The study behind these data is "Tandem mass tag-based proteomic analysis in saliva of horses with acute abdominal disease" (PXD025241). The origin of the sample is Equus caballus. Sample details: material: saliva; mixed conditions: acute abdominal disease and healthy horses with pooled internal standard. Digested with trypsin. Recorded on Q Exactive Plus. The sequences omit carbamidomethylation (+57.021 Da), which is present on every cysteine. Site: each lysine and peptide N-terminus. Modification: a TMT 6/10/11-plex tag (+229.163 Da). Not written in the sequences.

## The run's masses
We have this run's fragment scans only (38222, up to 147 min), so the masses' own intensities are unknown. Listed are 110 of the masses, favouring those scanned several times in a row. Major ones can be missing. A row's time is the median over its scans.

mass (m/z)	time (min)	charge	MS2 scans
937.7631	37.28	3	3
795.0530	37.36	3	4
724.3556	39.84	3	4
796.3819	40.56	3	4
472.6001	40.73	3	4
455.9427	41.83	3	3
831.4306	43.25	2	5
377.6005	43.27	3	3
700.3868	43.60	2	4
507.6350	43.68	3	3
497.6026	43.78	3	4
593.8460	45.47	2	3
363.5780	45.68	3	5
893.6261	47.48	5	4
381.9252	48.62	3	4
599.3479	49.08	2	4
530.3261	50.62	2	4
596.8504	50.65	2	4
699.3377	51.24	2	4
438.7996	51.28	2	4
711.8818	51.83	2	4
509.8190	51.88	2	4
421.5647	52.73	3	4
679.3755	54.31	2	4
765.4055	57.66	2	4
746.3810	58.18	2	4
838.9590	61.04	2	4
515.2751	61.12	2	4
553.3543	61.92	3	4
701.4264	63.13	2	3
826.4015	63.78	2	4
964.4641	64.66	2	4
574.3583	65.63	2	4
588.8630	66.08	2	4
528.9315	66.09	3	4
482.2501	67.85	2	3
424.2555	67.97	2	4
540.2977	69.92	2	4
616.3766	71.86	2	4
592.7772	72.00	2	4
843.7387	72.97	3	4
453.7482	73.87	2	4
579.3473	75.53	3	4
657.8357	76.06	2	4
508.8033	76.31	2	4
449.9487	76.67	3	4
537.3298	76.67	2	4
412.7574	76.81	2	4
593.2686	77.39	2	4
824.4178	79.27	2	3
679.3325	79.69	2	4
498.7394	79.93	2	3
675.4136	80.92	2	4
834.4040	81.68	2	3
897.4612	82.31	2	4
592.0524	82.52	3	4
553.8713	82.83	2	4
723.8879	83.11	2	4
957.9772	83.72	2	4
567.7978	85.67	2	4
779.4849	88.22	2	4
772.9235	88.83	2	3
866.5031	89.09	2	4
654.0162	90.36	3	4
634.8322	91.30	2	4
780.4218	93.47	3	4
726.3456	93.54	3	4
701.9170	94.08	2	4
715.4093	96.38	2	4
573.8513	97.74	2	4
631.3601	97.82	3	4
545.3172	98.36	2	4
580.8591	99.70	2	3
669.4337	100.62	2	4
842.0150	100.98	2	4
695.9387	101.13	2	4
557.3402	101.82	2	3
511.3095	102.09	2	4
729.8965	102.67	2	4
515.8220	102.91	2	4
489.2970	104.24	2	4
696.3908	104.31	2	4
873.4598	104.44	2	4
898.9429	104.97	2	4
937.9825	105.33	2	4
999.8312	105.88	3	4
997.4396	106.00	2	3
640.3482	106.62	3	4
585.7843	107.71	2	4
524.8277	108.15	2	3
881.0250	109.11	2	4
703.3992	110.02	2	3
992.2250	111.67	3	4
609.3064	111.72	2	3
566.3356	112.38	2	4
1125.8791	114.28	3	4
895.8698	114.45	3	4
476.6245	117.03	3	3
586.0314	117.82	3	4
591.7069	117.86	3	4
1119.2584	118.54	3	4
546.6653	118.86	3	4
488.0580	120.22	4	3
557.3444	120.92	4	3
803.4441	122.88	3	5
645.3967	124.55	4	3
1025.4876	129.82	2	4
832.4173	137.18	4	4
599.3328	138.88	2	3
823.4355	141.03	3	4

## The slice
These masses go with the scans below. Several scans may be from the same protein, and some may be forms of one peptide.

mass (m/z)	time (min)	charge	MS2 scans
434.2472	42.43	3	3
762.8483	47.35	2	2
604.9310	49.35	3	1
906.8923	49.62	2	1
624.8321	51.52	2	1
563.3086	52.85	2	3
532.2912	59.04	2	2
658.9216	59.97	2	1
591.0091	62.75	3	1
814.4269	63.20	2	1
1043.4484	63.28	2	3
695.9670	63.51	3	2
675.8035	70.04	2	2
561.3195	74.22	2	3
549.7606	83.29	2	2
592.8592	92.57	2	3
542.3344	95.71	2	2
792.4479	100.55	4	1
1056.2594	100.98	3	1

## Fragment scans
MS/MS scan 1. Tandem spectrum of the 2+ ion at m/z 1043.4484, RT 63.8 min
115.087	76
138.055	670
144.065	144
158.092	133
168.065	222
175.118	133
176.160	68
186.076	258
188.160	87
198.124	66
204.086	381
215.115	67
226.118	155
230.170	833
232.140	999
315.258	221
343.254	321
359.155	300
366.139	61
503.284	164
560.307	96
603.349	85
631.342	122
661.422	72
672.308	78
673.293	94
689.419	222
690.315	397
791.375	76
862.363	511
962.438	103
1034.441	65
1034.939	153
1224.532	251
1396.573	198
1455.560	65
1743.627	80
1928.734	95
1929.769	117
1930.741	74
Peptide matches: {"LCGACGNFDGDQTNDGR": 0.99}
Assignments: 158.092 = y(1)-NH3; 175.118 = y(1); 215.115 = y(2)-NH3; 230.170 = tag ion; 232.140 = y(2); 315.258 = a(1); 343.254 = b(1); 503.284 = b(2); 560.307 = b(3); 603.349 = a(4); 631.342 = b(4); 672.308 = y(6)-H2O; 673.293 = y(6)-NH3; 690.315 = y(6); 791.375 = b(5); 862.363 = y(8); 962.438 = b(7); 1034.441 = precursor-H2O²⁺; 1034.939 = precursor-NH3²⁺; 1224.532 = b(9); 1396.573 = b(11); 1455.560 = y(13); 1743.627 = y(16)

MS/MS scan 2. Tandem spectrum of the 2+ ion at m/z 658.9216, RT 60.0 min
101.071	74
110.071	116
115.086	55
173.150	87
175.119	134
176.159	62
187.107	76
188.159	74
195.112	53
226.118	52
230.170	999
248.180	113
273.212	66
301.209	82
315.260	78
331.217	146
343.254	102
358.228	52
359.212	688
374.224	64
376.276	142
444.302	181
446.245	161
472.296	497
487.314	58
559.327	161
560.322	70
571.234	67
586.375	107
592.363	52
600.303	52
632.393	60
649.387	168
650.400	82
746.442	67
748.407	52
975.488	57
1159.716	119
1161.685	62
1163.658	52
Peptide matches: {"GSVLVQQK": 0.60, "another sequence or form": 0.40}
Assignments: 101.071 = Q immonium; 230.170 = tag ion; 374.224 = b(2); 376.276 = y(1); 487.314 = y(2)-NH3; 586.375 = b(4); 632.393 = y(3); 650.400 = precursor-NH3²⁺

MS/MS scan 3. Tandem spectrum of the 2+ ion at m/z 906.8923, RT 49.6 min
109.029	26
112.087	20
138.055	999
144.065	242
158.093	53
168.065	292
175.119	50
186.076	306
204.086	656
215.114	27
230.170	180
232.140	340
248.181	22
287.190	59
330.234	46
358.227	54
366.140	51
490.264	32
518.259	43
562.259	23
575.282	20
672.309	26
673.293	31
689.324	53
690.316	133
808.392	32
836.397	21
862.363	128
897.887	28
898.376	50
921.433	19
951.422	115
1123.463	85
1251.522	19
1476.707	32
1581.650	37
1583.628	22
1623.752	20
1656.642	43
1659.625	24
Relative to scan 1, the neutral mass is about 273.11 Da lighter. Shared peaks include that scan's y(1), y(2), y(6) and y(8). Moved by the same mass: that scan's b(3) to 287.190 (b(1) here), b(4) to 358.227 (b(2) here), b(5) to 518.259 (b(3) here), b(7) to 689.324 (b(5) here), b(9) to 951.422 (b(7) here).
Peptide matches: {"GACGNFDGDQTNDGR": 0.99}
Assignments: 112.087 = R-NH3 immonium; 158.093 = y(1)-NH3; 175.119 = y(1); 215.114 = y(2)-NH3; 230.170 = tag ion; 232.140 = y(2); 287.190 = b(1); 330.234 = a(2); 358.227 = b(2); 490.264 = a(3); 518.259 = b(3); 562.259 = y(5); 575.282 = b(4); 672.309 = b(5)-NH3; 673.293 = y(6)-NH3; 689.324 = b(5); 690.316 = y(6); 808.392 = a(6); 836.397 = b(6); 862.363 = y(8); 897.887 = precursor-H2O²⁺; 898.376 = precursor-NH3²⁺; 951.422 = b(7); 1123.463 = b(9); 1251.522 = b(10); 1581.650 = b(13)

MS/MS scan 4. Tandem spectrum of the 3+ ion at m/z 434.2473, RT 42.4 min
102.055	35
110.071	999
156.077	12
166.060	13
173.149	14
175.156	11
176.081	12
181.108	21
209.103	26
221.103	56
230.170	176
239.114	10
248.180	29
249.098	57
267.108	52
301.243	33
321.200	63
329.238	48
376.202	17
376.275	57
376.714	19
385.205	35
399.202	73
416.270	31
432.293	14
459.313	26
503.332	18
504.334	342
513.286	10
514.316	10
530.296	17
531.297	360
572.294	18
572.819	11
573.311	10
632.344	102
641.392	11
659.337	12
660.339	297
Peptide matches: {"VSDEHAGK": 0.99}
Assignments: 102.055 = E immonium; 110.071 = H immonium; 181.108 = internal HA-CO; 209.103 = internal HA; 230.170 = tag ion; 239.114 = internal EH-CO; 249.098 = internal EH-H2O; 267.108 = internal EH; 301.243 = a(1); 321.200 = y(4)²⁺; 329.238 = b(1); 376.275 = y(1); 376.714 = y(5)-H2O²⁺; 399.202 = b(5)²⁺; 416.270 = b(2); 504.334 = y(3); 513.286 = b(3)-H2O; 531.297 = b(3); 632.344 = a(4); 641.392 = y(4); 660.339 = b(4)

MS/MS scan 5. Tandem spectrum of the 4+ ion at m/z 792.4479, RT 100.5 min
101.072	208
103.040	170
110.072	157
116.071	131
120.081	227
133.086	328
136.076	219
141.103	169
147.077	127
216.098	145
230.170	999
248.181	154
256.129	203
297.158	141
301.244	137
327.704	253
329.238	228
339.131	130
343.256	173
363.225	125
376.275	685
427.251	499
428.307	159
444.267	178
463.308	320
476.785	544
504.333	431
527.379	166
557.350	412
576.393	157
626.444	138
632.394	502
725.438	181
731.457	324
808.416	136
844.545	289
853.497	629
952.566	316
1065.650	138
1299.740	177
Peptide matches: {"VDLPAQVLTSVSVSQNPDGSVLVQQK": 0.99}
Assignments: 101.072 = Q immonium; 216.098 = internal SQ; 230.170 = tag ion; 297.158 = internal PAQ; 301.244 = a(1); 329.238 = b(1); 376.275 = y(1); 444.267 = b(2); 504.333 = y(2); 557.350 = b(3); 632.394 = y(3); 725.438 = b(5); 731.457 = y(4); 844.545 = y(5); 853.497 = b(6); 952.566 = b(7); 1065.650 = b(8); 1299.740 = y(10)

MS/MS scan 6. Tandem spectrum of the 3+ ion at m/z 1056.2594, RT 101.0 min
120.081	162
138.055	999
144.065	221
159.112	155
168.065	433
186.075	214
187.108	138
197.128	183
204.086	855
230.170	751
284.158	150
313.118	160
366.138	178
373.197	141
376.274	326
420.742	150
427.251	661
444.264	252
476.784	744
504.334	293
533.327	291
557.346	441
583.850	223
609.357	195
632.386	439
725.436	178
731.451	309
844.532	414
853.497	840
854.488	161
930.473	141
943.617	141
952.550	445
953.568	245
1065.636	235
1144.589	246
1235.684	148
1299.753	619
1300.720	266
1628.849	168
The same neutral mass as scan 5, at another charge and at about the same time. Shared peaks include that scan's b(7), b(8), y(1), y(2), y(3), y(4), y(5) and y(10).
Peptide matches: {"VDLPAQVLTSVSVSQNPDGSVLVQQK": 0.99}
Assignments: 230.170 = tag ion; 376.274 = y(1); 444.264 = b(2); 504.334 = y(2); 557.346 = b(3); 632.386 = y(3); 725.436 = b(5); 731.451 = y(4); 844.532 = y(5); 853.497 = b(6); 943.617 = y(6); 952.550 = b(7); 1065.636 = b(8); 1299.753 = y(10); 1628.849 = y(13)

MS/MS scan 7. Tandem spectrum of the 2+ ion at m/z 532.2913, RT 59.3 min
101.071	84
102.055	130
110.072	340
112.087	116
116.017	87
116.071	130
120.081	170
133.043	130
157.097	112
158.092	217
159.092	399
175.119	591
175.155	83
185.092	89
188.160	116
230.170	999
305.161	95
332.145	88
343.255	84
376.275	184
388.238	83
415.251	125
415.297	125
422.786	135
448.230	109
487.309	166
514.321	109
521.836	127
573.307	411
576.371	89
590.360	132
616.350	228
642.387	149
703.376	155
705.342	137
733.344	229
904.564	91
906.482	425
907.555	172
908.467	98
Peptide matches: {"TGVESWR": 0.95}
Assignments: 102.055 = E immonium; 112.087 = R-NH3 immonium; 158.092 = y(1)-NH3; 159.092 = W immonium; 175.119 = y(1); 230.170 = tag ion; 388.238 = b(2); 448.230 = y(3); 487.309 = b(3); 616.350 = b(4); 703.376 = b(5)

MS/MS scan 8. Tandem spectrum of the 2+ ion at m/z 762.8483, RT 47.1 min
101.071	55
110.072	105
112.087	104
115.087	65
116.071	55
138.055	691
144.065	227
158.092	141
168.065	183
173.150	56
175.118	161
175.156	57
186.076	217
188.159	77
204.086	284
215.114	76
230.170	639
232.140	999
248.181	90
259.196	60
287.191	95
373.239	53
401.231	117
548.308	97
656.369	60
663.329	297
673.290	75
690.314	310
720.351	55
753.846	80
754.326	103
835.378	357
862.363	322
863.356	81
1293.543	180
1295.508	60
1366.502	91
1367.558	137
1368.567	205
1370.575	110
Against scan 3, the neutral mass is about 288.09 Da lighter. Recurring here: scan 3's b(1), y(1), y(2), y(6) and y(8). Shifted by that mass: that scan's b(5) to 401.231 (b(2) here), b(7) to 663.329 (b(4) here), b(9) to 835.378 (b(6) here), b(13) to 1293.543 (b(10) here).
Peptide matches: {"GNFDGDQTNDGR": 0.99}
Assignments: 101.071 = Q immonium; 112.087 = R-NH3 immonium; 158.092 = y(1)-NH3; 175.118 = y(1); 215.114 = y(2)-NH3; 230.170 = tag ion; 232.140 = y(2); 259.196 = a(1); 287.191 = b(1); 373.239 = a(2); 401.231 = b(2); 663.329 = b(4); 673.290 = y(6)-NH3; 690.314 = y(6); 720.351 = b(5); 753.846 = precursor-H2O²⁺; 754.326 = precursor-NH3²⁺; 835.378 = b(6); 862.363 = y(8); 1293.543 = b(10)

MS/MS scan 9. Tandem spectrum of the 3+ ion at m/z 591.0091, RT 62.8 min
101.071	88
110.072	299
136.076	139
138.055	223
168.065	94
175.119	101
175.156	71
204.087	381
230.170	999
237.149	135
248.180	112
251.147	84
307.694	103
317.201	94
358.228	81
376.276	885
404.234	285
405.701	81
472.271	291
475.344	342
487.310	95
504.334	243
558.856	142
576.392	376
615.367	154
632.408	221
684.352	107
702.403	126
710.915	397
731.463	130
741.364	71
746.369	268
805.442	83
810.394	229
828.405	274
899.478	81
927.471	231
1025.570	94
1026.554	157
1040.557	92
Compared with scan 6, the neutral mass is about 1395.75 Da lighter. The peaks in common include that scan's y(1), y(2) and y(4).
Peptide matches: {"QNPDGSVLVQQK": 0.99}
Assignments: 101.071 = Q immonium; 230.170 = tag ion; 358.228 = b(1); 376.276 = y(1); 472.271 = b(2); 487.310 = y(2)-NH3; 504.334 = y(2); 615.367 = y(3)-NH3; 684.352 = b(4); 731.463 = y(4); 810.394 = b(6)-H2O; 828.405 = b(6); 899.478 = a(7); 927.471 = b(7); 1040.557 = b(8)

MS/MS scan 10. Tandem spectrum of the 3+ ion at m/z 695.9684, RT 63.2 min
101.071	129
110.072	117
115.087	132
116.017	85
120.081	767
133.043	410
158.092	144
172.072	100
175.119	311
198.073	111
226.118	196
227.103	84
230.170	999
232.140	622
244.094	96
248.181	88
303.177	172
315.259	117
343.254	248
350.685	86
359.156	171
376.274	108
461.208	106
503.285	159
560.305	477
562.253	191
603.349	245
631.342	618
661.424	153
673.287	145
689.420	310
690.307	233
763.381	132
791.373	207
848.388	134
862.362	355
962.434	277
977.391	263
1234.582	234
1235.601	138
The same neutral mass as scan 1, in a different charge state. Shared peaks include scan 1's b(3), b(4), b(5), b(7), y(1), y(2), y(6) and y(8).
Peptide matches: {"LCGACGNFDGDQTNDGR": 0.99}
Assignments: 101.071 = Q immonium; 120.081 = F immonium; 133.043 = C(cam) immonium; 158.092 = y(1)-NH3; 172.072 = internal GN; 175.119 = y(1); 230.170 = tag ion; 232.140 = y(2); 244.094 = internal DQ; 315.259 = a(1); 343.254 = b(1); 461.208 = y(4); 503.285 = b(2); 560.305 = b(3); 562.253 = y(5); 603.349 = a(4); 631.342 = b(4); 673.287 = y(6)-NH3; 690.307 = y(6); 763.381 = a(5); 791.373 = b(5); 848.388 = b(6); 862.362 = y(8); 962.434 = b(7); 977.391 = y(9)

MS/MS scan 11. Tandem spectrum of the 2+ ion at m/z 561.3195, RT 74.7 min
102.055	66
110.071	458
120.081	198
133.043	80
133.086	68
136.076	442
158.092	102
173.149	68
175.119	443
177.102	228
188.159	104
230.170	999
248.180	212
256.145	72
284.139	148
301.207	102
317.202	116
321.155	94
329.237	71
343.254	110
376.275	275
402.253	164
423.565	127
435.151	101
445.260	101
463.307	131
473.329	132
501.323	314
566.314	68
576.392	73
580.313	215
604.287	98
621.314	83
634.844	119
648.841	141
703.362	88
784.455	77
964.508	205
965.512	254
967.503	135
Peptide matches: {"ATVPWYR": 0.98}
Assignments: 136.076 = Y immonium; 158.092 = y(1)-NH3; 175.119 = y(1); 230.170 = tag ion; 301.207 = b(1); 321.155 = y(2)-NH3; 402.253 = b(2); 473.329 = a(3); 501.323 = b(3); 604.287 = y(4)-NH3; 621.314 = y(4); 703.362 = y(5)-NH3; 784.455 = b(5)

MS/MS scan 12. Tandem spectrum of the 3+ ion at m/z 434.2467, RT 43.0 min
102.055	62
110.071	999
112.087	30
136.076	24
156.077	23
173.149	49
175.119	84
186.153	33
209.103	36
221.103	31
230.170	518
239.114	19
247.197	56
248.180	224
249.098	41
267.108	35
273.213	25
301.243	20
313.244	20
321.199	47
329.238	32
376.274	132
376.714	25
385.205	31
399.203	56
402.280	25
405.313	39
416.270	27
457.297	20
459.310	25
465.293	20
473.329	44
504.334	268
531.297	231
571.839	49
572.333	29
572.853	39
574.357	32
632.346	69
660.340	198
Same precursor as scan 4. The peaks in common include scan 4's b(1), b(2), b(3), b(4), b(5)²⁺, y(1), y(3) and y(4)²⁺.
Peptide matches: {"VSDEHAGK": 0.99}
Assignments: 102.055 = E immonium; 110.071 = H immonium; 209.103 = internal HA; 230.170 = tag ion; 239.114 = internal EH-CO; 249.098 = internal EH-H2O; 267.108 = internal EH; 301.243 = a(1); 321.199 = y(4)²⁺; 329.238 = b(1); 376.274 = y(1); 376.714 = y(5)-H2O²⁺; 399.203 = b(5)²⁺; 416.270 = b(2); 504.334 = y(3); 531.297 = b(3); 632.346 = a(4); 660.340 = b(4)

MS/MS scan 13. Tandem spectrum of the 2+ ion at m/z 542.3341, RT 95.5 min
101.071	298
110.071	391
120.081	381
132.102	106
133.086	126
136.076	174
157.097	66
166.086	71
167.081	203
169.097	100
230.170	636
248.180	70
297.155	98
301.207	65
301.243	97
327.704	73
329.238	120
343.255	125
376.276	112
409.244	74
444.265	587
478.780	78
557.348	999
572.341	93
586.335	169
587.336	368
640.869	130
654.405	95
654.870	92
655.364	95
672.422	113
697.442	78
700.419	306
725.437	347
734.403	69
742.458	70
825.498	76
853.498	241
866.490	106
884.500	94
Compared with scan 6, the neutral mass is about 2083.10 Da lighter. The peaks in common include scan 6's b(2), b(3), b(5) and b(6).
Peptide matches: {"VDLPAQVL": 0.99}
Assignments: 101.071 = Q immonium; 132.102 = y(1); 230.170 = tag ion; 297.155 = internal PAQ; 301.243 = a(1); 329.238 = b(1); 444.265 = b(2); 557.348 = b(3); 654.405 = b(4); 697.442 = a(5); 725.437 = b(5); 825.498 = a(6); 853.498 = b(6)

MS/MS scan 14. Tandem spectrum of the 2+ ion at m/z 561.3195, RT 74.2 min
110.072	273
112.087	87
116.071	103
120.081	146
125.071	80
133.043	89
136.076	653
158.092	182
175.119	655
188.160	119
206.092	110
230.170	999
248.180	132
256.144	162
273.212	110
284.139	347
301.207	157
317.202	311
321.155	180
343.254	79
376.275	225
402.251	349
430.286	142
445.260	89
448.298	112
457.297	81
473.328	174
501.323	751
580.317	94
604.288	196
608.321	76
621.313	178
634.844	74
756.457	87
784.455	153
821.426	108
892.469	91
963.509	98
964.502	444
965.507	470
Same precursor as scan 11. Shared peaks include scan 11's b(1), b(2), b(3), b(5), y(1) and y(4).
Peptide matches: {"ATVPWYR": 0.95}
Assignments: 112.087 = R-NH3 immonium; 136.076 = Y immonium; 158.092 = y(1)-NH3; 175.119 = y(1); 230.170 = tag ion; 256.144 = internal PW-CO; 273.212 = a(1); 284.139 = internal PW; 301.207 = b(1); 321.155 = y(2)-NH3; 402.251 = b(2); 473.328 = a(3); 501.323 = b(3); 604.288 = y(4)-NH3; 621.313 = y(4); 756.457 = a(5); 784.455 = b(5); 821.426 = y(6)

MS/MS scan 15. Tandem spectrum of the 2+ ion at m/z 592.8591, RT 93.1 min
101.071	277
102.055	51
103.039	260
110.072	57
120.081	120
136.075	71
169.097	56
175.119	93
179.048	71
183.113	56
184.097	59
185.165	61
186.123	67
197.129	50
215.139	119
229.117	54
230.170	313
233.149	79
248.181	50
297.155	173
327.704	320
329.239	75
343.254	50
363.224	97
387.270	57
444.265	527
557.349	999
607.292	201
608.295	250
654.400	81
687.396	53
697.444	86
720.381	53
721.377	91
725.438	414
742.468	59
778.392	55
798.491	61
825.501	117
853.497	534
Compared with scan 13, this peptide measures about 101.05 Da heavier. Recurring here: that scan's b(1), b(2), b(3), b(4), b(5) and b(6). Shifted by that mass: scan 13's y(1) to 233.149 (y(2) here).
Peptide matches: {"VDLPAQVLT": 0.99}
Assignments: 101.071 = Q immonium; 102.055 = y(1)-H2O; 169.097 = internal PA; 215.139 = y(2)-H2O; 229.117 = internal DL; 230.170 = tag ion; 233.149 = y(2); 297.155 = internal PAQ; 329.239 = b(1); 444.265 = b(2); 557.349 = b(3); 654.400 = b(4); 697.444 = a(5); 725.438 = b(5); 825.501 = a(6); 853.497 = b(6)

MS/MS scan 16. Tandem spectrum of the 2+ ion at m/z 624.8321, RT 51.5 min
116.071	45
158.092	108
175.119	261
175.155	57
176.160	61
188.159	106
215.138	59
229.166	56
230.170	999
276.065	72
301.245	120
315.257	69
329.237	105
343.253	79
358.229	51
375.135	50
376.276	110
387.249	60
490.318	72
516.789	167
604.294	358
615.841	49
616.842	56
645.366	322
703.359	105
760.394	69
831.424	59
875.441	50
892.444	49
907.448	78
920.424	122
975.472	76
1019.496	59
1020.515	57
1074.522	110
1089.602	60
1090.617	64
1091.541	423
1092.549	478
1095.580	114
Peptide matches: {"VCDVQSGVR": 0.99}
Assignments: 158.092 = y(1)-NH3; 175.119 = y(1); 230.170 = tag ion; 301.245 = a(1); 329.237 = b(1); 375.135 = internal CDV; 604.294 = b(3); 645.366 = y(6); 703.359 = b(4); 760.394 = y(7); 831.424 = b(5); 920.424 = y(8); 975.472 = b(7)

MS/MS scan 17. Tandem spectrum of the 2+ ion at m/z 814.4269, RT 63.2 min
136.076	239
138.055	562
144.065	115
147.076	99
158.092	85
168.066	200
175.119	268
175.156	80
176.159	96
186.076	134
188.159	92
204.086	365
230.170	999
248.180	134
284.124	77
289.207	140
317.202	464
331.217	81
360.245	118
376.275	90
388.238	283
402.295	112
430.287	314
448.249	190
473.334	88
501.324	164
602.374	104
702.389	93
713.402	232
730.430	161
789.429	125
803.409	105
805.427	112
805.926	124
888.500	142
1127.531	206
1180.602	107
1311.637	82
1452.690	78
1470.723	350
Peptide matches: {"SAIGSSGVYEVSSR": 0.99}
Assignments: 136.076 = Y immonium; 158.092 = y(1)-NH3; 175.119 = y(1); 230.170 = tag ion; 289.207 = a(1); 317.202 = b(1); 360.245 = a(2); 388.238 = b(2); 448.249 = y(4); 473.334 = a(3); 501.324 = b(3); 789.429 = b(7); 805.427 = precursor-H2O²⁺; 805.926 = precursor-H2O²⁺+i; 888.500 = b(8); 1127.531 = y(11); 1180.602 = b(10); 1311.637 = y(13)

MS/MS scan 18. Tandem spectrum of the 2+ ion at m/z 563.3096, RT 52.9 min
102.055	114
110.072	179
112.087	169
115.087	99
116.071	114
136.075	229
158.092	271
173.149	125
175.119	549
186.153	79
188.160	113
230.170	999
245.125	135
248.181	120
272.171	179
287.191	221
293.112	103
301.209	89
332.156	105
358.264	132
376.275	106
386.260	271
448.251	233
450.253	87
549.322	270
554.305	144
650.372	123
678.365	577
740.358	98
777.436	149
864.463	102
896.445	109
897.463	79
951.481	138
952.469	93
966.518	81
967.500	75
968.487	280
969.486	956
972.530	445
Compared with scan 17, the neutral mass is about 502.23 Da lighter. The peaks in common include scan 17's y(1) and y(4). Shifted by that mass: that scan's b(7) to 287.191 (b(1) here), b(8) to 386.260 (b(2) here), b(10) to 678.365 (b(4) here).
Peptide matches: {"GVYEVSSR": 0.99}
Assignments: 102.055 = E immonium; 112.087 = R-NH3 immonium; 136.075 = Y immonium; 158.092 = y(1)-NH3; 175.119 = y(1); 230.170 = tag ion; 245.125 = y(2)-NH3; 287.191 = b(1); 293.112 = internal YE; 332.156 = y(3)-NH3; 358.264 = a(2); 386.260 = b(2); 448.251 = y(4); 549.322 = b(3); 554.305 = precursor-H2O²⁺; 650.372 = a(4); 678.365 = b(4); 740.358 = y(6); 777.436 = b(5); 864.463 = b(6)

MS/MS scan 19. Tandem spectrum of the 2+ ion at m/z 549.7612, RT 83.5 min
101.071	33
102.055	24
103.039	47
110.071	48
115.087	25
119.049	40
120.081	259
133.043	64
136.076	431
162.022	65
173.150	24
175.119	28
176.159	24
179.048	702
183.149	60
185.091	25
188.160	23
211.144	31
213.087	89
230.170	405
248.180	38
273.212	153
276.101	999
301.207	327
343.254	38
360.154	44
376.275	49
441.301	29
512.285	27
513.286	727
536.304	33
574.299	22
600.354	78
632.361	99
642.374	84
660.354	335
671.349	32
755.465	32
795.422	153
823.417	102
Peptide matches: {"APDFYPC": 0.95}
Assignments: 120.081 = F immonium; 133.043 = C(cam) immonium; 136.076 = Y immonium; 179.048 = y(1); 185.091 = internal PD-CO; 213.087 = internal PD; 230.170 = tag ion; 273.212 = a(1); 276.101 = y(2); 301.207 = b(1); 360.154 = internal PDF; 513.286 = b(3); 632.361 = a(4); 660.354 = b(4); 795.422 = a(5); 823.417 = b(5)

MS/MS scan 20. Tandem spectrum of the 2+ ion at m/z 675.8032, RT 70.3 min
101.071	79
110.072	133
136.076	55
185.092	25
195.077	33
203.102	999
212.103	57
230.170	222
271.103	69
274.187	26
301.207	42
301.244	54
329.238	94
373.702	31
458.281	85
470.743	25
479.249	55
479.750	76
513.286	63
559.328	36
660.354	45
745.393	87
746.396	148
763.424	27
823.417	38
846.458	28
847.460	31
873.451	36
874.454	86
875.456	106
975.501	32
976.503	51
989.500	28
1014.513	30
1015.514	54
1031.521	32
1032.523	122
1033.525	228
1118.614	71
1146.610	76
Against scan 19, this peptide measures about 252.08 Da heavier. The peaks in common include scan 19's b(1), b(3), b(4) and b(5).
Peptide matches: {"APDFYPCHD": 0.75, "another sequence or form": 0.25}
Assignments: 110.072 = H immonium; 136.076 = Y immonium; 230.170 = tag ion; 271.103 = y(2); 301.207 = b(1); 513.286 = b(3); 660.354 = b(4); 823.417 = b(5)

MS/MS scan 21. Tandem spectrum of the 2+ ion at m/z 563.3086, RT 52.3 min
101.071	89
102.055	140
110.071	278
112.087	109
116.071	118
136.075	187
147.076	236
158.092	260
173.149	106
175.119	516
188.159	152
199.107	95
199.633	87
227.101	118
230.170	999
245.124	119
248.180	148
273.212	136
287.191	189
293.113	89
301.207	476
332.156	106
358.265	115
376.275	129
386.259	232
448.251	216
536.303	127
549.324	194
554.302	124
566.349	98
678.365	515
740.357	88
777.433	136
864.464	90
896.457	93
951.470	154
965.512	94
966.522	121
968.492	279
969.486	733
Same precursor as scan 18. Shared peaks include that scan's b(2), b(3), b(4), b(5), b(6), y(1), y(4) and y(6).
Peptide matches: {"GVYEVSSR": 0.99}
Assignments: 102.055 = E immonium; 112.087 = R-NH3 immonium; 136.075 = Y immonium; 158.092 = y(1)-NH3; 175.119 = y(1); 230.170 = tag ion; 245.124 = y(2)-NH3; 287.191 = b(1); 332.156 = y(3)-NH3; 358.265 = a(2); 386.259 = b(2); 448.251 = y(4); 549.324 = b(3); 554.302 = precursor-H2O²⁺; 678.365 = b(4); 740.357 = y(6); 777.433 = b(5); 864.464 = b(6)

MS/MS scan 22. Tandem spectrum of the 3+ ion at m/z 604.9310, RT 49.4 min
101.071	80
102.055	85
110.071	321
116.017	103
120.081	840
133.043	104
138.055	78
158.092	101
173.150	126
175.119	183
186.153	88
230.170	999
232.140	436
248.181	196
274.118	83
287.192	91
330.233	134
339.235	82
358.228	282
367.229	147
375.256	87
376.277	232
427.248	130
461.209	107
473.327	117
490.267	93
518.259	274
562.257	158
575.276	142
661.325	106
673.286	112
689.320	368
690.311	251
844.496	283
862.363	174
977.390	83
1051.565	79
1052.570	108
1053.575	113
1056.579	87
Same neutral mass as scan 3, at another charge and at about the same time. The peaks in common include scan 3's b(3), b(4), b(5), y(1), y(2), y(5), y(6) and y(8).
Peptide matches: {"GACGNFDGDQTNDGR": 0.99}
Assignments: 101.071 = Q immonium; 120.081 = F immonium; 133.043 = C(cam) immonium; 158.092 = y(1)-NH3; 175.119 = y(1); 230.170 = tag ion; 232.140 = y(2); 287.192 = b(1); 330.233 = a(2); 358.228 = b(2); 461.209 = y(4); 490.267 = a(3); 518.259 = b(3); 562.257 = y(5); 575.276 = b(4); 661.325 = a(5); 673.286 = y(6)-NH3; 689.320 = b(5); 690.311 = y(6); 862.363 = y(8); 977.390 = y(9)

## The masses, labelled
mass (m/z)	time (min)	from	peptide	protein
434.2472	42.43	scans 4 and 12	VSDEHAGK	FCGBP
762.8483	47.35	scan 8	GNFDGDQTNDGR	FCGBP
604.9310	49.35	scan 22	GACGNFDGDQTNDGR	FCGBP
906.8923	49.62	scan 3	GACGNFDGDQTNDGR	FCGBP
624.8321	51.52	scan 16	VCDVQSGVR	FCGBP
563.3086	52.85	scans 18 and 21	GVYEVSSR	FCGBP
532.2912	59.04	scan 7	TGVESWR	FCGBP
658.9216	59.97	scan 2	GSVLVQQK (uncertain)	FCGBP, if the peptide is right
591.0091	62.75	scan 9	QNPDGSVLVQQK	FCGBP
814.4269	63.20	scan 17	SAIGSSGVYEVSSR	FCGBP
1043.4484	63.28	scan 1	LCGACGNFDGDQTNDGR	FCGBP
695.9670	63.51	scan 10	LCGACGNFDGDQTNDGR	FCGBP
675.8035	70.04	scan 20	APDFYPCHD (uncertain)	FCGBP, if the peptide is right
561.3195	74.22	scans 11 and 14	ATVPWYR	FCGBP
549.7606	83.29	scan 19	APDFYPC	FCGBP
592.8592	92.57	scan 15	VDLPAQVLT	FCGBP
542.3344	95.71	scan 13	VDLPAQVL	FCGBP
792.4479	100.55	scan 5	VDLPAQVLTSVSVSQNPDGSVLVQQK	FCGBP
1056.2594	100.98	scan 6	VDLPAQVLTSVSVSQNPDGSVLVQQK	FCGBP

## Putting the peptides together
- Scans 1, 3, 4, 5, 6, 7, 8, 9, 10, 11, 12, 13, 14, 15, 16, 17, 18, 19, 21 and 22: 14 peptides of Fc gamma binding protein (FCGBP, A0A3Q2I7S8). These scans cover residues 2515-2523, 2548-2561, 2567-2573, 2615-2640, 2657-2681 and 2687-2700 of its 2702 residues. Scans 2 and 20 may belong here too.